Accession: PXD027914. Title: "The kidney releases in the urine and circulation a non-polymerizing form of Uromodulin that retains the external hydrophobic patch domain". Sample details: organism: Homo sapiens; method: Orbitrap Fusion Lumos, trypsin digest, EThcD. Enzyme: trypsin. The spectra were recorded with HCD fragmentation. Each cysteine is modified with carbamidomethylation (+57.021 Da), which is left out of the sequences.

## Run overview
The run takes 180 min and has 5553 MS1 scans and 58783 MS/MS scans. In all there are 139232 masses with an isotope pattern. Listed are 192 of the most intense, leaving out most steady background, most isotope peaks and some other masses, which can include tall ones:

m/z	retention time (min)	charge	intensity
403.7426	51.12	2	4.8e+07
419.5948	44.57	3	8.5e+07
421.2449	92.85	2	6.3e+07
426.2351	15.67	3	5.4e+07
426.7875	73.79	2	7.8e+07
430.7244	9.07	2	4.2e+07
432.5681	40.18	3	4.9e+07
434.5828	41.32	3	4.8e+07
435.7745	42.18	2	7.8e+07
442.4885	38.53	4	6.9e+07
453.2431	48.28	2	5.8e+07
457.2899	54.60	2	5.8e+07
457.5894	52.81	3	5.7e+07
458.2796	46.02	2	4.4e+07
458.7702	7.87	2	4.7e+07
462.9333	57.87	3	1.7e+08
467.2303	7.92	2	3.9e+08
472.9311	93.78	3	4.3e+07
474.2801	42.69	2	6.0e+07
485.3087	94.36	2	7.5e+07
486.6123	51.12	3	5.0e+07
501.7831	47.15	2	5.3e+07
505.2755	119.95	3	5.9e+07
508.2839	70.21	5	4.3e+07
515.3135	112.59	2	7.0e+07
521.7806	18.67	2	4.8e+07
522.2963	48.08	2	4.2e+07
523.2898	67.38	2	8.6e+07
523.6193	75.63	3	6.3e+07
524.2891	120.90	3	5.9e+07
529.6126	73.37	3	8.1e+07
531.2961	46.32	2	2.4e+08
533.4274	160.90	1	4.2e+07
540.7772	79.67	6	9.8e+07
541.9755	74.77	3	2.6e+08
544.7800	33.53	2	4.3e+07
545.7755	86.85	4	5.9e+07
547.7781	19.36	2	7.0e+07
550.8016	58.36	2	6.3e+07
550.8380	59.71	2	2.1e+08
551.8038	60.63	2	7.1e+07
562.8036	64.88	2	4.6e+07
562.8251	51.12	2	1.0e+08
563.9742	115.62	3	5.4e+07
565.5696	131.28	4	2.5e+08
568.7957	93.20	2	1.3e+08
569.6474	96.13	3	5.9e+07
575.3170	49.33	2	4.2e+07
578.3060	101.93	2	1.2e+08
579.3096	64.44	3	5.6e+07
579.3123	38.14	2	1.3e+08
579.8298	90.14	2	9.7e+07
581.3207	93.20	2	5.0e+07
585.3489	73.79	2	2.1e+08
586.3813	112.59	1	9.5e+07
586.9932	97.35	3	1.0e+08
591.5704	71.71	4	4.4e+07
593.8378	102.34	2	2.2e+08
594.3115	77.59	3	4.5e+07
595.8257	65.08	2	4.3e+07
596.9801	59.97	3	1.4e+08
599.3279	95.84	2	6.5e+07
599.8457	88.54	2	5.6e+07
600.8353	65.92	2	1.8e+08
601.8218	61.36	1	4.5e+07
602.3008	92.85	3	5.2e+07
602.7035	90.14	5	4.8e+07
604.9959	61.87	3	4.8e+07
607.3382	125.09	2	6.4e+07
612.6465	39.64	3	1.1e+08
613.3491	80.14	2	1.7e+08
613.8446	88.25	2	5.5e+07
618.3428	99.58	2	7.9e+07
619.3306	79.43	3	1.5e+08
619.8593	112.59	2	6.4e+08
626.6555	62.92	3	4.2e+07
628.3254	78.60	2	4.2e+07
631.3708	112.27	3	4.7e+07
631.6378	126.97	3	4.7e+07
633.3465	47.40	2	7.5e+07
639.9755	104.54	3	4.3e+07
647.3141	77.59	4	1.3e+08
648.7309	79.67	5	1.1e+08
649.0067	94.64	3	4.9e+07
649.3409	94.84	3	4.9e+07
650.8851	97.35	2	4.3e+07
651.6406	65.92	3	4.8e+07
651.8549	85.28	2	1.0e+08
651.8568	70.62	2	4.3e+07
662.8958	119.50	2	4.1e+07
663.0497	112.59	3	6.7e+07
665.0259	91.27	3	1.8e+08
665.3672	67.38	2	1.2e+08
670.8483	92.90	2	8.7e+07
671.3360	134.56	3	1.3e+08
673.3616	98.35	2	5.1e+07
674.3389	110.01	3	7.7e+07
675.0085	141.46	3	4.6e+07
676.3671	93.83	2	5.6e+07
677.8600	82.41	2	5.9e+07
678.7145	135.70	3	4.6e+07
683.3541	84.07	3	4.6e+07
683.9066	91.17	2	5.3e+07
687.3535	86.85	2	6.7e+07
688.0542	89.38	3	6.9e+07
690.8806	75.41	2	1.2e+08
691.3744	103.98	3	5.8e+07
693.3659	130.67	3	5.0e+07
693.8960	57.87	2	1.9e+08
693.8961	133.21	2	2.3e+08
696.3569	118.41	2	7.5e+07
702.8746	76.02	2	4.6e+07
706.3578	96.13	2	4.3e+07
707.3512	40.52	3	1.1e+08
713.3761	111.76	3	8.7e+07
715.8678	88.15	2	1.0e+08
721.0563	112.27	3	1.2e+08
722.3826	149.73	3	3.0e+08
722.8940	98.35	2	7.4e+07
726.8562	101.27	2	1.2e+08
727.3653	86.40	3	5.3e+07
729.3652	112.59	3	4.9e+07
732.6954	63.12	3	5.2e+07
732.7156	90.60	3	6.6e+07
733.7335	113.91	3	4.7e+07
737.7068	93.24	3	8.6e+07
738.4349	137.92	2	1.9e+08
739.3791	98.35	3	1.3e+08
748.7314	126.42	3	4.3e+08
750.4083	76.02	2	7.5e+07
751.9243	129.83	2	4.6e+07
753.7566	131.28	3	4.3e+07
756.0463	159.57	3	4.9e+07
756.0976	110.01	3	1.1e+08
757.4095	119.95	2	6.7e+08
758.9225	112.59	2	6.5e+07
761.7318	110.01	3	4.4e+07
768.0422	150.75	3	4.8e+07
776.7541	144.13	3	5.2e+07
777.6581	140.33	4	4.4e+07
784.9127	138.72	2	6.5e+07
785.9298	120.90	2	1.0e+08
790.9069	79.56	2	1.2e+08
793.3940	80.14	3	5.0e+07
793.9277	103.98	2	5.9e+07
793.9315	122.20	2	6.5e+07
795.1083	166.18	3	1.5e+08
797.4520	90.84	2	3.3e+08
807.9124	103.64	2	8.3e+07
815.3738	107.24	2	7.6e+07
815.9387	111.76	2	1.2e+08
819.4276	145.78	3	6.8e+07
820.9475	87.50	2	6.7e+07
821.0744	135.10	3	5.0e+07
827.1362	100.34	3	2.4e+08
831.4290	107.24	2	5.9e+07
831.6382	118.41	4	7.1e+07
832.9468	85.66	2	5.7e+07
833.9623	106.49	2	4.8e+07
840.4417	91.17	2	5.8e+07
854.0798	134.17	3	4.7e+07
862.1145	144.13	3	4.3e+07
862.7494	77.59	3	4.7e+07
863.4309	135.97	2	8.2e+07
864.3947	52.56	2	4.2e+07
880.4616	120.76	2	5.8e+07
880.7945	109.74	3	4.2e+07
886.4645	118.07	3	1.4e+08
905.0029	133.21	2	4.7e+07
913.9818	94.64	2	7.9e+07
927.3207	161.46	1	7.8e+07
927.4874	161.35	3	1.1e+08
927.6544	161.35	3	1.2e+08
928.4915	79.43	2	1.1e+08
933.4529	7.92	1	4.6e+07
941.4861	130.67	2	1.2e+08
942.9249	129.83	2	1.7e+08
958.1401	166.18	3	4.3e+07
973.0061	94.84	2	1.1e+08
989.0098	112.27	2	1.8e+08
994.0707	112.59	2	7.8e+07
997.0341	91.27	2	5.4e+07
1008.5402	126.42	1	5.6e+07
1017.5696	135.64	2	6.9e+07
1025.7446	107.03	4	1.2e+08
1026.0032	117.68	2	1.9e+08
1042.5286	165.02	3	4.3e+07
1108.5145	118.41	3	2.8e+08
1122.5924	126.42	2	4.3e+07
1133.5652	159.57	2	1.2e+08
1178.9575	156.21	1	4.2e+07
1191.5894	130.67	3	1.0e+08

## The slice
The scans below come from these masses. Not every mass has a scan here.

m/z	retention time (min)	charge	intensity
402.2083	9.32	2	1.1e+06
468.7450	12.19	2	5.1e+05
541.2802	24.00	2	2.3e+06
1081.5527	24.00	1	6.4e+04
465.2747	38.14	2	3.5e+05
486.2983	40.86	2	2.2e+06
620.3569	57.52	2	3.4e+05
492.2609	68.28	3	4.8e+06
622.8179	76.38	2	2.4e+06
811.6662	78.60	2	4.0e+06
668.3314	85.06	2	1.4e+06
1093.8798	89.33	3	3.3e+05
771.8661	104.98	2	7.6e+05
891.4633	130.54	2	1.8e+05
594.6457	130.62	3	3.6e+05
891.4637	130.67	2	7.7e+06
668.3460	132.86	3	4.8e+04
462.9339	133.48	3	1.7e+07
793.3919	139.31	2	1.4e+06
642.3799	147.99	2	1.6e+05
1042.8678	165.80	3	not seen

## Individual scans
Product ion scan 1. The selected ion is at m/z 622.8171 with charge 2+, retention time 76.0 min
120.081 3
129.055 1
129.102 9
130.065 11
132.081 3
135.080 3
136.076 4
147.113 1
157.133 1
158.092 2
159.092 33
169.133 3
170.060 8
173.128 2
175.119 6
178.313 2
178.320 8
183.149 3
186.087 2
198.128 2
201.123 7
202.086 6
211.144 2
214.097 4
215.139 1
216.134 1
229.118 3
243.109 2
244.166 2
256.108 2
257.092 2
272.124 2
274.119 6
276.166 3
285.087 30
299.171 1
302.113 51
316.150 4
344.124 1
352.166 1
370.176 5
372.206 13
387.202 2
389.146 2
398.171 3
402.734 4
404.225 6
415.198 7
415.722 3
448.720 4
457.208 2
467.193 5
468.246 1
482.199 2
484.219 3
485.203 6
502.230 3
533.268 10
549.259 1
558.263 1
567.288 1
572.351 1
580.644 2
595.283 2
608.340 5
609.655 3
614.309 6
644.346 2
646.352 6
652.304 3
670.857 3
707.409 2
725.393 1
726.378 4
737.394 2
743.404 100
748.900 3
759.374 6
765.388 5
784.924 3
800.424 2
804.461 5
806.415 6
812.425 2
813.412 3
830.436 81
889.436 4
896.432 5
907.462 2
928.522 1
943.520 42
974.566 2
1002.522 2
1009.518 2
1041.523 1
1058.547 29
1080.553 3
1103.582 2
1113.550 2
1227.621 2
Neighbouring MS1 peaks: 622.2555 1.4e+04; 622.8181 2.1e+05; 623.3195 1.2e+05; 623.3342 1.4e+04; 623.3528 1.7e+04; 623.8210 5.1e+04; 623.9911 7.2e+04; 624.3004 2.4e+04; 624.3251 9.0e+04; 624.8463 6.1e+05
Fragment ions: 175.12 y1; 276.17 y2; 404.23 y3; 533.27 y4; 646.35 y5; 743.40 y6; 372.21 y6(2+); 830.44 y7; 415.72 y7(2+); 943.52 y8; 1058.55 y9; 302.11 b2; 415.20 b3; 502.23 b4; 158.09 y1-NH3; 725.39 y6-H2O; 726.38 y6-NH3; 812.43 y7-H2O; 813.41 y7-NH3; 1041.52 y9-NH3; 484.22 b4-H2O; 274.12 a2; 387.20 a3; 614.31 p-NH3(2+); 173.13 internal-IS-CO; 183.15 internal-PL-CO; 201.12 internal-IS; 211.14 internal-PL; 229.12 internal-DI; 316.15 internal-DIS; 468.25 internal-PLEQ; 159.09 imm. W
Best hit: WDISPLEQTR
P(correct): 75%
Not ruled out: WDISPIEQTR - 25%
I/L variants: identical fragment masses.

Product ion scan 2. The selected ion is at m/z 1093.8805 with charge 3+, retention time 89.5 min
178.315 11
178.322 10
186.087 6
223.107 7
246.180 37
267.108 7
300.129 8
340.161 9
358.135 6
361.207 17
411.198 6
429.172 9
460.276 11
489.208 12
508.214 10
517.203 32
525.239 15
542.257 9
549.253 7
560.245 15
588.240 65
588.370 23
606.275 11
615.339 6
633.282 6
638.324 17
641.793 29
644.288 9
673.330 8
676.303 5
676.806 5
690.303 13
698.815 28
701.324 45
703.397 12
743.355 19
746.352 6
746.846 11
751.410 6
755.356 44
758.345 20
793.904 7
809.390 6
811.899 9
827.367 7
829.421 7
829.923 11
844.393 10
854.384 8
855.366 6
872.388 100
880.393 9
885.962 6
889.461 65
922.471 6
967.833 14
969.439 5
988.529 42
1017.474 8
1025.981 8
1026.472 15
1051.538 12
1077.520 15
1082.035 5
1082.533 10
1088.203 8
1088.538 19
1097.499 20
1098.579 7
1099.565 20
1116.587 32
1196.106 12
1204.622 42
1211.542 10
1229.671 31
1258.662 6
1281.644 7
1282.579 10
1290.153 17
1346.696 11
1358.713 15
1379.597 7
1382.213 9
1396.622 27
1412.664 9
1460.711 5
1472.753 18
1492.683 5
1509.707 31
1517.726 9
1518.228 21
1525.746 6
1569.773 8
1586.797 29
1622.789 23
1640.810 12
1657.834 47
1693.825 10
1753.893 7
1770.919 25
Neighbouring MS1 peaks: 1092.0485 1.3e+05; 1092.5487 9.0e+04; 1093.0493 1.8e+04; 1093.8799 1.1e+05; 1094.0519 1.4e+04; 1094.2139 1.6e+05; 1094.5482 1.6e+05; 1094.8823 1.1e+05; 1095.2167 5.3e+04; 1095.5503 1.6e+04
Fragment ions: 246.18 y2; 361.21 y3; 460.28 y4; 588.37 y5; 703.40 y6; 889.46 y8; 988.53 y9; 1116.59 y10; 1229.67 y11; 615.34 y11(2+); 1358.71 y12; 1472.75 y13; 1586.80 y14; 793.90 y14(2+); 1657.83 y15; 829.42 y15(2+); 1770.92 y16; 885.96 y16(2+); 1204.62 y23(2+); 1290.15 y25(2+); 1346.70 y26(2+); 1382.21 y27(2+); 517.20 b4; 588.24 b5; 701.32 b6; 758.35 b7; 872.39 b8; 969.44 b9; 1097.50 b11; 549.25 b11(2+); 1211.54 b12; 606.28 b12(2+); 1282.58 b13; 641.79 b13(2+); 1396.62 b14; 698.82 b14(2+); 1509.71 b15; 755.36 b15(2+); 1622.79 b16; 811.90 b16(2+); 1693.83 b17; 1025.98 b20(2+); 1517.73 b29(2+); 1098.58 y10-H2O; 1099.57 y10-NH3; 1569.77 y14-NH3; 1640.81 y15-NH3; 1753.89 y16-NH3; 1281.64 y25-NH3(2+); 854.38 b8-H2O; 855.37 b8-NH3; 633.28 b13-NH3(2+); 1379.60 b14-NH3; 690.30 b14-NH3(2+); 1492.68 b15-NH3; 746.35 b15-H2O(2+); 746.85 b15-NH3(2+); 1017.47 b20-NH3(2+); 223.11 a2; 489.21 a4; 560.25 a5; 673.33 a6; 844.39 a8; 1088.20 p-NH3(3+); 186.09 internal-AN; 267.11 internal-EH; 300.13 internal-NAN; 340.16 internal-NPGA; 358.14 internal-NNE; 411.20 internal-PGANA; 429.17 internal-ANNE; 525.24 internal-PGANAN; 829.92 y15(2+) 13C; 1088.54 p-NH3(3+) 13C; 1518.23 b29(2+) 13C
Best hit: SYEHALGNPGANANIIANNEIQVGEDKVDVK
P(correct): 99%
Not ruled out: none in contention

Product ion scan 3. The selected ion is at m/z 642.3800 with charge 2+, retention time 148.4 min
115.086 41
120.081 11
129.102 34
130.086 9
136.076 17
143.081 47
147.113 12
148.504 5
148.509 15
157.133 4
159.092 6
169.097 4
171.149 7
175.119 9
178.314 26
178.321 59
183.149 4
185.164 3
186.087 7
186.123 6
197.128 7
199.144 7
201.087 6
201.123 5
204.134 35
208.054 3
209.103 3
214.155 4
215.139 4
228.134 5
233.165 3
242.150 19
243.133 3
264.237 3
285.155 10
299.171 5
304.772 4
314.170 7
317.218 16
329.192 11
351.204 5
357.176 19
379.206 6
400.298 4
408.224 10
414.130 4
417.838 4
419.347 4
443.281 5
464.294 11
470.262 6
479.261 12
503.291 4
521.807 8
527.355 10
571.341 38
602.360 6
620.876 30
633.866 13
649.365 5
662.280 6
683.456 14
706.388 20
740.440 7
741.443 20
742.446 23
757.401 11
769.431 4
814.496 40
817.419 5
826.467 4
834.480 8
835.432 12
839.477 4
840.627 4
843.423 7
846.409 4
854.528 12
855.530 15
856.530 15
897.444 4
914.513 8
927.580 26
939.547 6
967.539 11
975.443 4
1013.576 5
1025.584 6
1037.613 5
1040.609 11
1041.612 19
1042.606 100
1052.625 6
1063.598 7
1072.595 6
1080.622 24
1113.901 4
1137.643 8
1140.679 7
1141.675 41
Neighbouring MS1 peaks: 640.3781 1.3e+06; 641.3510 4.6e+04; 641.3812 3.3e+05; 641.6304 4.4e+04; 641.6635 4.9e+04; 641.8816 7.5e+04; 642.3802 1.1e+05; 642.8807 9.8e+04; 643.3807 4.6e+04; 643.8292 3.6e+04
Fragment ions: 147.11 y1; 204.13 y2; 317.22 y3; 527.36 y5; 683.46 y6; 814.50 y7; 927.58 y8; 464.29 y8(2+); 1042.61 y9; 521.81 y9(2+); 1141.68 y10; 571.34 y10(2+); 143.08 b1; 242.15 b2; 357.18 b3; 470.26 b4; 757.40 b6; 379.21 b6(2+); 967.54 b8; 1080.62 b9; 1137.64 b10; 129.10 y1-H2O; 130.09 y1-NH3; 186.12 y2-H2O; 1025.58 y9-NH3; 1063.60 b9-NH3; 115.09 a1; 214.16 a2; 939.55 a8; 1052.63 a9; 633.87 p-NH3(2+)
Best hit: (carb)-VVDLMRPLLGK
P(correct): 80%
Not ruled out: other - 20%

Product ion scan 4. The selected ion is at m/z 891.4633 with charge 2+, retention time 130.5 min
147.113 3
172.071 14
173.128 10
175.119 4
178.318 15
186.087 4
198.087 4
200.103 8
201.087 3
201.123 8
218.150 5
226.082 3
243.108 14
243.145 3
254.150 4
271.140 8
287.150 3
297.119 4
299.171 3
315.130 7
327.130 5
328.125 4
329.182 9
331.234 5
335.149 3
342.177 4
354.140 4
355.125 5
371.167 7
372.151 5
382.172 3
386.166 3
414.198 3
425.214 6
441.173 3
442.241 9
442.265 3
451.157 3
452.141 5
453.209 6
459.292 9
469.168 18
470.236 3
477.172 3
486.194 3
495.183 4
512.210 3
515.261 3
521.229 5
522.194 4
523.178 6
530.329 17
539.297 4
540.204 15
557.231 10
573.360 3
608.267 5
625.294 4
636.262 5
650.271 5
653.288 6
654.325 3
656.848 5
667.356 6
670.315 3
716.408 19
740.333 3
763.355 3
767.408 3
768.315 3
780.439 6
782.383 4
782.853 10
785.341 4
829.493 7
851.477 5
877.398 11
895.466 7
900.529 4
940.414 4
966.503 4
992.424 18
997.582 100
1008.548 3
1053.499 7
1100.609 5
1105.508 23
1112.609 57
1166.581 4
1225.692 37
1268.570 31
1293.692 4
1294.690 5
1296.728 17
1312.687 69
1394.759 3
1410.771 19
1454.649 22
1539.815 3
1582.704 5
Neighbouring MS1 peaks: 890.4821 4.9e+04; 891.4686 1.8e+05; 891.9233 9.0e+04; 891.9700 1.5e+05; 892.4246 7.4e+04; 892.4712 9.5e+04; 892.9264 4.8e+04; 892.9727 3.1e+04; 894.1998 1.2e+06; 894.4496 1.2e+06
Fragment ions: 147.11 y1; 218.15 y2; 331.23 y3; 459.29 y4; 530.33 y5; 716.41 y6; 829.49 y7; 900.53 y8; 997.58 y9; 1112.61 y10; 1225.69 y11; 1296.73 y12; 1410.77 y13; 1539.82 y14; 172.07 b2; 243.11 b3; 372.15 b4; 486.19 b5; 557.23 b6; 670.32 b7; 785.34 b8; 201.12 y2-NH3; 442.27 y4-NH3; 226.08 b3-NH3; 354.14 b4-H2O; 355.13 b4-NH3; 469.17 b5-NH3; 540.20 b6-NH3; 653.29 b7-NH3; 768.32 b8-NH3; 186.09 internal-NA; 200.10 internal-AQ; 201.09 internal-AE; 297.12 internal-NAE-H2O; 299.17 internal-NAL; 315.13 internal-NAE; 386.17 internal-AENA; 414.20 internal-NALD; 539.30 internal-PALWA; 667.36 internal-PALWAQ
Best hit: GNAENALDPALWAQLAK
P(correct): 98%
Not ruled out: none in contention
Apparently also in the isolation window: TVQWYLDNLEWCR/2 at m/z 891.92, with 175.12 y1; 329.18 b3; 335.15 y2; 515.26 b4; 521.23 y3; 650.27 y4; 763.36 y5; 877.40 y6; 992.42 y7; 1105.51 y8; 1268.57 y9; 1454.65 y10; 1582.70 y11

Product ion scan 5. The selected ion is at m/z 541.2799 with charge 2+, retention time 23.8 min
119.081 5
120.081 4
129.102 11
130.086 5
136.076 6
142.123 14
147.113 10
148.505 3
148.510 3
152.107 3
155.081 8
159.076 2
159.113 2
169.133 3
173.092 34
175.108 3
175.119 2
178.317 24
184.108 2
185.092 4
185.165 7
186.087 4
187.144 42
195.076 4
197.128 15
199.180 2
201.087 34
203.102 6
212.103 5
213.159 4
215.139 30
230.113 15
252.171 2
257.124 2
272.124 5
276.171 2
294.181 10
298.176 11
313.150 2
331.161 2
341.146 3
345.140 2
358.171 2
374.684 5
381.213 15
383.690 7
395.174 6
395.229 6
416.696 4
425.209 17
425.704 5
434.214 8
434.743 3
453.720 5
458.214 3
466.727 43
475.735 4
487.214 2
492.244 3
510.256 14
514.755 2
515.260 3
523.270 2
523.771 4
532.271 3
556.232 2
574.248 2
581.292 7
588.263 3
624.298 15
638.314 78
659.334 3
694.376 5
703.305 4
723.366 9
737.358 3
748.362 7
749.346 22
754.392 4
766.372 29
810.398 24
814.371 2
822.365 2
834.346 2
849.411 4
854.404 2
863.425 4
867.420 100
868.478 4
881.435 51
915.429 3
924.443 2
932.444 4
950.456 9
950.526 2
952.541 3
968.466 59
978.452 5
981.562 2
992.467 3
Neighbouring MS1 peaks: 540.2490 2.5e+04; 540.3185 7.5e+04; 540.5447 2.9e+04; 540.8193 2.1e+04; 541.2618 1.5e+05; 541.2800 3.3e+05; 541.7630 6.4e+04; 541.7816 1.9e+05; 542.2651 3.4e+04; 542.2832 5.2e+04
Fragment ions: 147.11 y1; 294.18 y2; 381.21 y3; 510.26 y4; 581.29 y5; 638.31 y6; 766.37 y7; 383.69 y7(2+); 867.42 y8; 434.21 y8(2+); 968.47 y9; 215.14 b2; 129.10 y1-H2O; 130.09 y1-NH3; 276.17 y2-H2O; 492.24 y4-H2O; 748.36 y7-H2O; 749.35 y7-NH3; 374.68 y7-H2O(2+); 849.41 y8-H2O; 425.21 y8-H2O(2+); 425.70 y8-NH3(2+); 950.46 y9-H2O; 475.74 y9-H2O(2+); 197.13 b2-H2O; 298.18 b3-H2O; 187.14 a2; 532.27 p-H2O(2+); 175.11 internal-TT-CO; 185.09 internal-TT-H2O; 186.09 internal-QG; 203.10 internal-TT; 212.10 internal-TQ-H2O; 230.11 internal-TQ; 257.12 internal-QGA; 313.15 internal-TTQ-H2O; 331.16 internal-TTQ; 345.14 internal-GAES; 358.17 internal-TQGA; 120.08 imm. F
Best hit: ITTQGAESFK
P(correct): 99%
Not ruled out: none in contention
Apparently also in the isolation window: AEASVNDTFK/2 at m/z 541.26, with 201.09 b2; 272.12 b3; 395.23 y3; 624.30 y5; 723.37 y6; 810.40 y7; 881.44 y8

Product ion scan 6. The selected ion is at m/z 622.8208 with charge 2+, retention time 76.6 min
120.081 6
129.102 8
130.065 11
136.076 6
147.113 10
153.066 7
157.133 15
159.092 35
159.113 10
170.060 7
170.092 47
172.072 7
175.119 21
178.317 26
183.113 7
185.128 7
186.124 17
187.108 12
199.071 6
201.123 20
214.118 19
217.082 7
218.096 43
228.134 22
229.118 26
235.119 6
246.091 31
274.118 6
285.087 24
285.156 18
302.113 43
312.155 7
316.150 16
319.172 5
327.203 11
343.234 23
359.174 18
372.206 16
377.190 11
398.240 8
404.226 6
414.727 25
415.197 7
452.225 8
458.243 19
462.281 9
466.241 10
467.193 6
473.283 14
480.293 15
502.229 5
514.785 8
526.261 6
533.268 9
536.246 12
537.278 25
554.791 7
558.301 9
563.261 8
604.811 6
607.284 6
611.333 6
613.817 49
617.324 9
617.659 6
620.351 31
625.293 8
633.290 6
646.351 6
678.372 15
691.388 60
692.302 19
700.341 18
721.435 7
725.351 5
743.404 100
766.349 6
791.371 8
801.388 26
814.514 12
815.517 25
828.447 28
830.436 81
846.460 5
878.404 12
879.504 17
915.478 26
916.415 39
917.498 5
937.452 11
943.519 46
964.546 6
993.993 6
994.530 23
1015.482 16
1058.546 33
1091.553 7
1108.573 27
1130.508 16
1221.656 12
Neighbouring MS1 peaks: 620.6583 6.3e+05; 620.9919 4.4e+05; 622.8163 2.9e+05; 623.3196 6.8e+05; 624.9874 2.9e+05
Fragment ions: 175.12 y1; 404.23 y3; 533.27 y4; 646.35 y5; 743.40 y6; 372.21 y6(2+); 830.44 y7; 943.52 y8; 1058.55 y9; 302.11 b2; 415.20 b3; 502.23 b4; 274.12 a2; 613.82 p-H2O(2+); 316.15 internal-DIS; 159.09 imm. W
Best hit: WDISPLEQTR
P(correct): 75%
Not ruled out: WDISPIEQTR - 25%
I/L variants: identical fragment masses.

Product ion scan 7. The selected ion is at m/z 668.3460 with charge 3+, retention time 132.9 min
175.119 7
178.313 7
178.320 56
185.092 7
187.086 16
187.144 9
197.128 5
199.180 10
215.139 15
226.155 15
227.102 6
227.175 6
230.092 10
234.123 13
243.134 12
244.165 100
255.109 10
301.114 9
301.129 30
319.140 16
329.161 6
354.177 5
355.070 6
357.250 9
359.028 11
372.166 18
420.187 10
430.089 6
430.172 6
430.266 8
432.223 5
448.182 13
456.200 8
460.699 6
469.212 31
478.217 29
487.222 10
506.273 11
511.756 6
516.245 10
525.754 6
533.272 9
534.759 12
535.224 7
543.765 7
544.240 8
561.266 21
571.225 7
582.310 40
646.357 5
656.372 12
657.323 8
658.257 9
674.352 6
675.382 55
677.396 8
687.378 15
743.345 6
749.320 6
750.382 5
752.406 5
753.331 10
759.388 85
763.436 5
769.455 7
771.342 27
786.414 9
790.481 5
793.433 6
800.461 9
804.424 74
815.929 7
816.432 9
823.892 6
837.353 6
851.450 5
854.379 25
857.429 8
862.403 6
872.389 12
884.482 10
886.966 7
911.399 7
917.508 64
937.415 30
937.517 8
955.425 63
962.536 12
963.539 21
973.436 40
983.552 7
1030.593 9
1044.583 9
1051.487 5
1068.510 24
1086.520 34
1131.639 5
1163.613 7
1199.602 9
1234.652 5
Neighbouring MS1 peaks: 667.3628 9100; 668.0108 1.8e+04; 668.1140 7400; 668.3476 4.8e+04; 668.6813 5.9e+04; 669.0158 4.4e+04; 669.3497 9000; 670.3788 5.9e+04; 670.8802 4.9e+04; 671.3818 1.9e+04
Fragment ions: 244.17 y2; 357.25 y3; 675.38 y6; 804.42 y7; 917.51 y8; 1030.59 y9; 1131.64 y10; 319.14 b3; 456.20 b4; 571.23 b5; 658.26 b6; 771.34 b7; 872.39 b8; 973.44 b9; 487.22 b9(2+); 1086.52 b10; 543.77 b10(2+); 1199.60 b11; 823.89 b15(2+); 226.16 y2-H2O; 786.41 y7-H2O; 301.13 b3-H2O; 753.33 b7-H2O; 854.38 b8-H2O; 955.43 b9-H2O; 478.22 b9-H2O(2+); 1068.51 b10-H2O; 534.76 b10-H2O(2+); 234.12 a2; 743.35 a7; 187.14 internal-LT-CO; 197.13 internal-LT-H2O; 199.18 internal-LL-CO; 215.14 internal-LT; 227.18 internal-LL; 243.13 internal-LE; 301.11 internal-EGN; 432.22 internal-GNFI; 448.18 internal-EGNF
Best hit: NFGHDSLTTLLEGNFIPK
P(correct): 99%
Not ruled out: none in contention

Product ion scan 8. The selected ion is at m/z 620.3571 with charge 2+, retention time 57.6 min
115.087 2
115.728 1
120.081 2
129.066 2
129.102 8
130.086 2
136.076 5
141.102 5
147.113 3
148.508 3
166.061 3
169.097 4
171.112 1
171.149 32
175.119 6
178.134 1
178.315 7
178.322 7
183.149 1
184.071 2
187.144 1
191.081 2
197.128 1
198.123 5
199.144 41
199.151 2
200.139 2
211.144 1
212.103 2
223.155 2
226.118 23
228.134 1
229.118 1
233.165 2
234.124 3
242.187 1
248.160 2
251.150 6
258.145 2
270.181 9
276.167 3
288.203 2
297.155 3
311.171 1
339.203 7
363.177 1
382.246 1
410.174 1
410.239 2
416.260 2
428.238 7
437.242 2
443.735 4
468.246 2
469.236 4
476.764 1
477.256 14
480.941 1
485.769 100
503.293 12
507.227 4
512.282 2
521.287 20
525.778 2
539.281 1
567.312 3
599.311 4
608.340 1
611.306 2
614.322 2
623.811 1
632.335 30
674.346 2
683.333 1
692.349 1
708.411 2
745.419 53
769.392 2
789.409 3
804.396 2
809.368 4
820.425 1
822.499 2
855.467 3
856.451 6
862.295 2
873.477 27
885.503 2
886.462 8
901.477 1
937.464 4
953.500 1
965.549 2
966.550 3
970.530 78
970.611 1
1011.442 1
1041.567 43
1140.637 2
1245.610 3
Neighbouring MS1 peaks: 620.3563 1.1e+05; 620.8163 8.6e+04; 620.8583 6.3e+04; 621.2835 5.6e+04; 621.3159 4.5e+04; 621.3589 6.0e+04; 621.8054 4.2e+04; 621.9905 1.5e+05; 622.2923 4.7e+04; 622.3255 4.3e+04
Fragment ions: 175.12 y1; 288.20 y2; 416.26 y3; 503.29 y4; 632.34 y5; 745.42 y6; 873.48 y7; 437.24 y7(2+); 970.53 y8; 485.77 y8(2+); 1041.57 y9; 521.29 y9(2+); 1140.64 y10; 199.14 b2; 270.18 b3; 614.32 y5-H2O; 855.47 y7-H2O; 856.45 y7-NH3; 428.24 y7-H2O(2+); 953.50 y8-NH3; 476.76 y8-H2O(2+); 477.26 y8-NH3(2+); 512.28 y9-H2O(2+); 171.15 a2; 242.19 a3; 141.10 internal-AP-CO; 169.10 internal-AP; 171.11 internal-VA; 198.12 internal-PQ-CO; 226.12 internal-PQ; 297.16 internal-APQ; 339.20 internal-PQI; 410.24 internal-APQI; 468.25 internal-PQIE; 683.33 internal-PQIESQ
Best hit: VVAPQIESQLR
P(correct): 99%
Not ruled out: none in contention

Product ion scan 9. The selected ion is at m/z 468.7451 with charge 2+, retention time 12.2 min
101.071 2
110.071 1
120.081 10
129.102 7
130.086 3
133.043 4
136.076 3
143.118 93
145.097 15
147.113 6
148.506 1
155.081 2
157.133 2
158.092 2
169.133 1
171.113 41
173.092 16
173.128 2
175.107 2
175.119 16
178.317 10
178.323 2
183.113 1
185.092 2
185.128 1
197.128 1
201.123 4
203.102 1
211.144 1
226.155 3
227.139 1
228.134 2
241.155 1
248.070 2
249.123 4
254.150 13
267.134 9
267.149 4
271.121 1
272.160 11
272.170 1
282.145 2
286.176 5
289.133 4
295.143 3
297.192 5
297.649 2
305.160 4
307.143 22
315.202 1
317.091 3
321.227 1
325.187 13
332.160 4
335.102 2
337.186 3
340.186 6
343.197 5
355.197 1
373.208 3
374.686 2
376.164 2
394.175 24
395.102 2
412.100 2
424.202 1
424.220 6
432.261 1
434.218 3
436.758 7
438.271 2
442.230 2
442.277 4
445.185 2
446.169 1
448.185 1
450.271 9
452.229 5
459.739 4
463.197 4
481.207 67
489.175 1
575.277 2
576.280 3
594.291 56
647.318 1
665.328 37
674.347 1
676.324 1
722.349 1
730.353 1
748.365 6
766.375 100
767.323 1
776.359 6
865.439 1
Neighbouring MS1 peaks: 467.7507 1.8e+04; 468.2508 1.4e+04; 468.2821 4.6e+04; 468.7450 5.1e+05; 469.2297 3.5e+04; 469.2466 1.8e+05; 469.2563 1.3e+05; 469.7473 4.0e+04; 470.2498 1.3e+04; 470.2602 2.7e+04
Fragment ions: 147.11 y1; 307.14 y2; 394.18 y3; 481.21 y4; 594.29 y5; 297.65 y5(2+); 665.33 y6; 766.38 y7; 865.44 y8; 171.11 b2; 272.16 b3; 343.20 b4; 129.10 y1-H2O; 130.09 y1-NH3; 376.16 y3-H2O; 463.20 y4-H2O; 576.28 y5-H2O; 289.13 y5-NH3(2+); 647.32 y6-H2O; 748.37 y7-H2O; 374.69 y7-H2O(2+); 424.22 y8-H2O(2+); 254.15 b3-H2O; 325.19 b4-H2O; 438.27 b5-H2O; 143.12 a2; 315.20 a4; 459.74 p-H2O(2+); 145.10 internal-TA-CO; 155.08 internal-TA-H2O; 157.13 internal-AI-CO; 173.09 internal-TA; 173.13 internal-VT-CO; 183.11 internal-VT-H2O; 185.13 internal-AI; 201.12 internal-VT; 248.07 internal-SC; 286.18 internal-TAI; 317.09 internal-SSC-H2O; 335.10 internal-SSC; 373.21 internal-TAIS; 448.19 internal-ISSC; 133.04 imm. C(cam)
Best hit: AVTAISSCK
P(correct): 99%
Not ruled out: none in contention

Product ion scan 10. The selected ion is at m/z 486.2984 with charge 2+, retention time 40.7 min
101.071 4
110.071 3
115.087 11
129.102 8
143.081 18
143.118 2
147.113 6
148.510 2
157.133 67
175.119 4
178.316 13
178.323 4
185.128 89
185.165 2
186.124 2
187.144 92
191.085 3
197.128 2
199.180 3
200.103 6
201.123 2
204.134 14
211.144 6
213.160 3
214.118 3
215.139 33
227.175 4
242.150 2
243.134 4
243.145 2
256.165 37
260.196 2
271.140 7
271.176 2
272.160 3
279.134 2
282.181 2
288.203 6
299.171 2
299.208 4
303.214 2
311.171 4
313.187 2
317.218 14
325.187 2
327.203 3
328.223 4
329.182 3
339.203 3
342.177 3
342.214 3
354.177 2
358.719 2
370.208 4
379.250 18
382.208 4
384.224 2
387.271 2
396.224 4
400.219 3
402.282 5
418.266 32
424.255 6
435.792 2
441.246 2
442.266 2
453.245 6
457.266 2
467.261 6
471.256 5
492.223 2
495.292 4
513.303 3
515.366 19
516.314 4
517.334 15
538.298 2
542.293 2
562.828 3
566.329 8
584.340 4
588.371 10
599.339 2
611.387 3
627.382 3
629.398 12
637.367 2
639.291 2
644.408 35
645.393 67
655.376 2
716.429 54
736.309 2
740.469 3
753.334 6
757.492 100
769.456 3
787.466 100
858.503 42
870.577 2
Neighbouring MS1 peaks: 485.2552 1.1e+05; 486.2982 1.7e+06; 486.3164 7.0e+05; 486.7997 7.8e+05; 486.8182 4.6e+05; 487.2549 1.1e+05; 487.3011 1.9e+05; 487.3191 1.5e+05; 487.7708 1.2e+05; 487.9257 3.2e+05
Fragment ions: 147.11 y1; 204.13 y2; 317.22 y3; 418.27 y4; 517.33 y5; 588.37 y6; 645.39 y7; 716.43 y8; 358.72 y8(2+); 787.47 y9; 858.50 y10; 185.13 b2; 256.17 b3; 327.20 b4; 384.22 b5; 655.38 b8; 129.10 y1-H2O; 186.12 y2-H2O; 299.21 y3-H2O; 627.38 y7-H2O; 769.46 y9-H2O; 637.37 b8-H2O; 157.13 a2; 115.09 internal-AA-CO; 143.08 internal-AA; 187.14 internal-TL-CO; 197.13 internal-TL-H2O; 200.10 internal-AAG; 201.12 internal-VT; 214.12 internal-AAA; 215.14 internal-TL; 271.14 internal-AAAG; 272.16 internal-AVT; 299.17 internal-AGAV; 329.18 internal-GAVT
Best hit: LAAAGAVTLGK
P(correct): 99%
Not ruled out: none in contention

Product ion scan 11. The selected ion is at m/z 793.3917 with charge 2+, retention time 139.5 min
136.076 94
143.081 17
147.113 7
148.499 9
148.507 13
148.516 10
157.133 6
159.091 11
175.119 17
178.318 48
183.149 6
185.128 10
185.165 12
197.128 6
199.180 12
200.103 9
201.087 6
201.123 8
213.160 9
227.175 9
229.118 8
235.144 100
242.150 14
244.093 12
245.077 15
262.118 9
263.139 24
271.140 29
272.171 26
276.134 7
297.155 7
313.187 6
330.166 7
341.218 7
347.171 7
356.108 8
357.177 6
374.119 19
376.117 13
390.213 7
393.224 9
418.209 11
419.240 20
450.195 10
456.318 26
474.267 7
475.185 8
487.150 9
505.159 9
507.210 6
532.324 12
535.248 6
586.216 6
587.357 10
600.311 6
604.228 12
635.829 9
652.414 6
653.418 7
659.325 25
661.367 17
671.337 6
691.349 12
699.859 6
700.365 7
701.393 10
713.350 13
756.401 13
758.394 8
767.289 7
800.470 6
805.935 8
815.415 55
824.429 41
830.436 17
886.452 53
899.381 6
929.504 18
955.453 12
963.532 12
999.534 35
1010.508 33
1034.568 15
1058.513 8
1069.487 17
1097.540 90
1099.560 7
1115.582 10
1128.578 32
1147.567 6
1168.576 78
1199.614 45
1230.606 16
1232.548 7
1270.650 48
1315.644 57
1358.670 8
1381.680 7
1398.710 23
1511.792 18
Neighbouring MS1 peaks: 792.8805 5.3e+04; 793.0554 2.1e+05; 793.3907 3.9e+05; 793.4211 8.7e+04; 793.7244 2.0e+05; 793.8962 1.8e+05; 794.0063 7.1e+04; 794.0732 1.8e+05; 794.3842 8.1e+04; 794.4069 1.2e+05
Fragment ions: 175.12 y1; 272.17 y2; 419.24 y3; 532.32 y4; 661.37 y5; 824.43 y6; 1010.51 y7; 1097.54 y8; 1168.58 y9; 1315.64 y10; 143.08 b2; 271.14 b3; 418.21 b4; 713.35 y11-H2O(2+); 390.21 a4; 347.17 internal-AQF; 136.08 imm. Y; 159.09 imm. W
Best hit: AAQFASWYELFPR
P(correct): 99%
Not ruled out: none in contention

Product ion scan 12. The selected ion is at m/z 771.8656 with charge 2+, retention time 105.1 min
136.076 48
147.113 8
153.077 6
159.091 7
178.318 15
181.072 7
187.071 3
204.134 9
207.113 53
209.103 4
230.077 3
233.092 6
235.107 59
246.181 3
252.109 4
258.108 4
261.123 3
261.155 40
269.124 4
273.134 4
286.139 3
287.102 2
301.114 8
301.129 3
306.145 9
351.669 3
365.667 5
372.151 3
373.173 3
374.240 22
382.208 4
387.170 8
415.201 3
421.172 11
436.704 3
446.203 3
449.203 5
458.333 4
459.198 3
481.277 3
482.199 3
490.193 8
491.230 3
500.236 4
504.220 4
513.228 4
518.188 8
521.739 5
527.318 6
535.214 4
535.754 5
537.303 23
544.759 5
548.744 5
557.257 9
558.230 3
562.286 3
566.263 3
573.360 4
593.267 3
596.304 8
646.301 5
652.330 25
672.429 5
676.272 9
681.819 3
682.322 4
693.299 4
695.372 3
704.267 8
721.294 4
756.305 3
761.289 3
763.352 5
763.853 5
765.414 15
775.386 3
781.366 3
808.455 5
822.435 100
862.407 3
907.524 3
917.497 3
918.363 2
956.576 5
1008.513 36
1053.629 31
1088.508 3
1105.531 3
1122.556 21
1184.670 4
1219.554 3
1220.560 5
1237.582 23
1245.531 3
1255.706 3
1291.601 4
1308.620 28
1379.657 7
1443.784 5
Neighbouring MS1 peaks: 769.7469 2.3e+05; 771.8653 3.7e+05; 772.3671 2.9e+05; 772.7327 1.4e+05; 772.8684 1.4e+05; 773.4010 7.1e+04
Fragment ions: 147.11 y1; 204.13 y2; 261.16 y3; 374.24 y4; 537.30 y5; 652.33 y6; 765.41 y7; 822.44 y8; 1008.51 y9; 1122.56 y10; 1237.58 y11; 1308.62 y12; 1379.66 y13; 235.11 b2; 306.15 b3; 421.17 b4; 535.21 b5; 721.29 b6; 1105.53 y10-NH3; 1220.56 y11-NH3; 1291.60 y12-NH3; 646.30 y12-NH3(2+); 681.82 y13-NH3(2+); 518.19 b5-NH3; 704.27 b6-NH3; 761.29 b7-NH3; 207.11 a2; 693.30 a6; 763.35 p-NH3(2+); 187.07 internal-AD; 230.08 internal-DN; 258.11 internal-AAD; 273.13 internal-NW-CO; 286.14 internal-GLD; 301.11 internal-ADN; 301.13 internal-NW; 372.15 internal-AADN; 449.20 internal-GLDY; 136.08 imm. Y; 159.09 imm. W; 682.32 y13-NH3(2+) 13C; 763.85 p-NH3(2+) 13C
Best hit: YAADNWGLDYLGGK
P(correct): 99%
Not ruled out: none in contention

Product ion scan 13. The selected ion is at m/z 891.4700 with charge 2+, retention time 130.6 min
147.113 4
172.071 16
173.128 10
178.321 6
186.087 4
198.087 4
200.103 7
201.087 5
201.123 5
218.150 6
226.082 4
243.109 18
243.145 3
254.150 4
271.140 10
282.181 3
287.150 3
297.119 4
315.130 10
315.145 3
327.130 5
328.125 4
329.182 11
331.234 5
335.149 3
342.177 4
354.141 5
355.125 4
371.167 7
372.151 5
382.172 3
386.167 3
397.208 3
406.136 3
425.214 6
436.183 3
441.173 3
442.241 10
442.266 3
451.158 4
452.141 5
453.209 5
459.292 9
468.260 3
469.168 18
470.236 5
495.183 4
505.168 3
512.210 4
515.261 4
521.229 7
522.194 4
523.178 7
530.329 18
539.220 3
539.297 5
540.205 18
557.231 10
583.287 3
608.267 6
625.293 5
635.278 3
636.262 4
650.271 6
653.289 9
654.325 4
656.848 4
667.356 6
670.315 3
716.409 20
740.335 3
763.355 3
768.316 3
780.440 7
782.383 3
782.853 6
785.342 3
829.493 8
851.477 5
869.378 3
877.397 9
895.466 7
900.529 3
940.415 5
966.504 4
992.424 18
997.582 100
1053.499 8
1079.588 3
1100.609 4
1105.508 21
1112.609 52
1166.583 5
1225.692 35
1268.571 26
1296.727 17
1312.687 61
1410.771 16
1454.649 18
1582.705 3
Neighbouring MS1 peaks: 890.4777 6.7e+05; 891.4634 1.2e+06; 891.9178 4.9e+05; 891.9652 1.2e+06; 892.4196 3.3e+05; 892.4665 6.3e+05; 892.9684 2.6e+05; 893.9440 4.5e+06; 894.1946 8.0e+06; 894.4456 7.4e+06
The same precursor as scan 4 and at about the same time. Shared peaks include scan 4's y6, y7, y8, y9, y10, y11, y12 and y13.
Fragment ions: 147.11 y1; 218.15 y2; 331.23 y3; 459.29 y4; 530.33 y5; 716.41 y6; 829.49 y7; 900.53 y8; 997.58 y9; 1112.61 y10; 1225.69 y11; 1296.73 y12; 1410.77 y13; 172.07 b2; 243.11 b3; 372.15 b4; 557.23 b6; 670.32 b7; 785.34 b8; 201.12 y2-NH3; 442.27 y4-NH3; 226.08 b3-NH3; 354.14 b4-H2O; 355.13 b4-NH3; 469.17 b5-NH3; 539.22 b6-H2O; 540.21 b6-NH3; 653.29 b7-NH3; 768.32 b8-NH3; 186.09 internal-NA; 200.10 internal-AQ; 201.09 internal-AE; 282.18 internal-PAL; 297.12 internal-NAE-H2O; 315.13 internal-NAE; 386.17 internal-AENA; 397.21 internal-ALDP; 468.26 internal-PALW; 539.30 internal-PALWA; 667.36 internal-PALWAQ
Best hit: GNAENALDPALWAQLAK
P(correct): 90%
Not ruled out: none in contention

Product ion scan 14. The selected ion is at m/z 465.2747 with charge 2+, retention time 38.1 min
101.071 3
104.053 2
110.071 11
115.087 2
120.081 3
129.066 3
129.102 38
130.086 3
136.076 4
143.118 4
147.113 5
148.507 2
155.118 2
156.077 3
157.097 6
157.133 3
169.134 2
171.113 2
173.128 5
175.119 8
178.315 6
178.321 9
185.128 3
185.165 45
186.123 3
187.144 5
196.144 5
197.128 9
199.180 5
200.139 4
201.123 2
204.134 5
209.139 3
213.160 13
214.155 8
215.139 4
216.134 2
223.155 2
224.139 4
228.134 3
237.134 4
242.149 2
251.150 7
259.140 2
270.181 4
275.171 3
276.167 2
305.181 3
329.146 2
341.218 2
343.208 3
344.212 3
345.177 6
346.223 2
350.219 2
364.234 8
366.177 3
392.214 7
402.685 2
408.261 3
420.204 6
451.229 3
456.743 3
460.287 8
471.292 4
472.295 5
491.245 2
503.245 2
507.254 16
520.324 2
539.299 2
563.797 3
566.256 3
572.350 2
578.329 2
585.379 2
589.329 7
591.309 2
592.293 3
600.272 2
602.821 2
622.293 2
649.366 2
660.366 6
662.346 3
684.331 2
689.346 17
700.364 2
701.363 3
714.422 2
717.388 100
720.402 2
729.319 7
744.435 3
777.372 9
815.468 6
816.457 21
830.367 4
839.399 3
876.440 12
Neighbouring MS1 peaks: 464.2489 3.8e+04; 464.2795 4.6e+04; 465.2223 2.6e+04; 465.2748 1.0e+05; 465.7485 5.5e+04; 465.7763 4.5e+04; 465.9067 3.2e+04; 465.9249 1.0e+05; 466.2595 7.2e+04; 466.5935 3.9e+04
Fragment ions: 175.12 y1; 276.17 y2; 460.29 y4; 589.33 y5; 660.37 y6; 717.39 y7; 816.46 y8; 213.16 b2; 270.18 b3; 341.22 b4; 259.14 y2-NH3; 700.36 y7-NH3; 185.17 a2; 228.13 internal-VGA; 329.15 internal-GAEA
Best hit: IVGAEALTR
P(correct): 99%
Not ruled out: none in contention

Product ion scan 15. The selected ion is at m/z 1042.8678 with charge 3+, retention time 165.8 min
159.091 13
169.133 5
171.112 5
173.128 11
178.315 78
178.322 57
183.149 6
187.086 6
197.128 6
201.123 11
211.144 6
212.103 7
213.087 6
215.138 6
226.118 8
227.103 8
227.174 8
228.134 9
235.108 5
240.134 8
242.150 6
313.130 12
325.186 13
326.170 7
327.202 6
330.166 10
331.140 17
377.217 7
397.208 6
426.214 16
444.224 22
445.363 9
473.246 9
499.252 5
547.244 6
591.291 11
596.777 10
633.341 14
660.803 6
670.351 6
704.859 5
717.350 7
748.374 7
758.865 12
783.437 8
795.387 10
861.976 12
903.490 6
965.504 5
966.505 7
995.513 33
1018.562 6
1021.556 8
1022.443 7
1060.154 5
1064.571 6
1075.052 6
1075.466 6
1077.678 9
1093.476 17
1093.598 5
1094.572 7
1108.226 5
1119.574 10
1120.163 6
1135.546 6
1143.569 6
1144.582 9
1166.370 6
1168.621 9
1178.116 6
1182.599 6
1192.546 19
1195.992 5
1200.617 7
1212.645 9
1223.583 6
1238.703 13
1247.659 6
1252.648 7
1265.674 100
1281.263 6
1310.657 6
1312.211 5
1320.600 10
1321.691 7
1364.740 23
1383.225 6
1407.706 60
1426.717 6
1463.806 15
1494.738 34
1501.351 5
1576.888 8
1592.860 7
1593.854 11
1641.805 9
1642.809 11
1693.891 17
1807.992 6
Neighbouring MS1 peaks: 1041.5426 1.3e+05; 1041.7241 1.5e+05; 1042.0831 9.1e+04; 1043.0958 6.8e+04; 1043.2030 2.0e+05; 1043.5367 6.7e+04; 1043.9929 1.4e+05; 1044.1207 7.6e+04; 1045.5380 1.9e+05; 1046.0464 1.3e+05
Fragment ions: 795.39 y6; 1021.56 y8; 1168.62 y9; 1265.67 y10; 633.34 y10(2+); 1364.74 y11; 1463.81 y12; 1592.86 y13; 1693.89 y14; 201.12 b2; 1022.44 b10; 1093.48 b11; 1192.55 b12; 1320.60 b13; 1247.66 y10-H2O; 1252.65 y22-NH3(2+); 1426.72 y25-NH3(2+); 240.13 b3-H2O; 1075.47 b11-H2O; 173.13 a2; 242.15 internal-AAV; 330.17 internal-TEV; 1593.85 y13 13C
Best hit: VTGFSNSEEAAVQLTEVVPFLIEDEFKK
P(correct): 90%
Not ruled out: none in contention

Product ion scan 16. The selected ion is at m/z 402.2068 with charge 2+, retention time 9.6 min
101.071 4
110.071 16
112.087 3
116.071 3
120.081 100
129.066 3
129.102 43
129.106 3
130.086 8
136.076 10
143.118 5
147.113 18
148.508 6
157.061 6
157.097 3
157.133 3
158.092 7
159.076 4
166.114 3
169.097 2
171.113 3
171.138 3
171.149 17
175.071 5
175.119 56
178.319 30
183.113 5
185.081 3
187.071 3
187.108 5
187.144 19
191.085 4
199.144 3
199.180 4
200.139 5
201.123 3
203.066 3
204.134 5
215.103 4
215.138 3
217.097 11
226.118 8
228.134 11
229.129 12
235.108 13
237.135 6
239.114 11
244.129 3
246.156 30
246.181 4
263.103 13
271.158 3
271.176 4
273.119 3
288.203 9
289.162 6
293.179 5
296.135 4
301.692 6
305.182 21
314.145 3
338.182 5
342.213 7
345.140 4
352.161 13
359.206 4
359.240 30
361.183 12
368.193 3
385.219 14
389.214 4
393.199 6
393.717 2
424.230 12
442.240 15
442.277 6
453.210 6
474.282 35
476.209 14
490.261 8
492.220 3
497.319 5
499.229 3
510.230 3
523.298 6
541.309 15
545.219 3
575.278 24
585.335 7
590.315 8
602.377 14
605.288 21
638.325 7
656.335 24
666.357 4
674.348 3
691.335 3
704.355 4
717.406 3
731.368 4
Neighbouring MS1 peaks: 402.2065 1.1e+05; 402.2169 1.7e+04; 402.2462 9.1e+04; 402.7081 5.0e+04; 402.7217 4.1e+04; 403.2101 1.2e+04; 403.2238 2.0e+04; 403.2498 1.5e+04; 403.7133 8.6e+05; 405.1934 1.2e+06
Fragment ions: no ion series assigned
Best hit: no reliable match
Seems to contain ions of: AGVVDDAR/2 at m/z 401.71, with 129.07 b2; 175.12 y1; 228.13 b3; 246.16 y2; 361.18 y3; 476.21 y4; 575.28 y5; 674.35 y6; 731.37 y7

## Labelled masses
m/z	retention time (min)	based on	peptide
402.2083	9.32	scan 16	not assigned
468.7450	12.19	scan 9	AVTAISSCK
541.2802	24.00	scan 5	ITTQGAESFK
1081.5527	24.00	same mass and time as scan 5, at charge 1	ITTQGAESFK
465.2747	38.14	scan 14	IVGAEALTR
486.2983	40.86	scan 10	LAAAGAVTLGK
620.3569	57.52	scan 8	VVAPQIESQLR
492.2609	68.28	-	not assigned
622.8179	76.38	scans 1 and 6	WDISPLEQTR (I or L uncertain)
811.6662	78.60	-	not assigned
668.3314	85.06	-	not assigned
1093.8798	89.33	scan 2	SYEHALGNPGANANIIANNEIQVGEDKVDVK
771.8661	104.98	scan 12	YAADNWGLDYLGGK
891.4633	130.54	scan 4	GNAENALDPALWAQLAK
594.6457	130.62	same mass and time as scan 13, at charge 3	GNAENALDPALWAQLAK
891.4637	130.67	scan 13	GNAENALDPALWAQLAK
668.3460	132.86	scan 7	NFGHDSLTTLLEGNFIPK
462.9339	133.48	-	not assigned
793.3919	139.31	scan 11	AAQFASWYELFPR
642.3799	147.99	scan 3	(carb)-VVDLMRPLLGK (uncertain)
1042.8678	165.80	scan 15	VTGFSNSEEAAVQLTEVVPFLIEDEFKK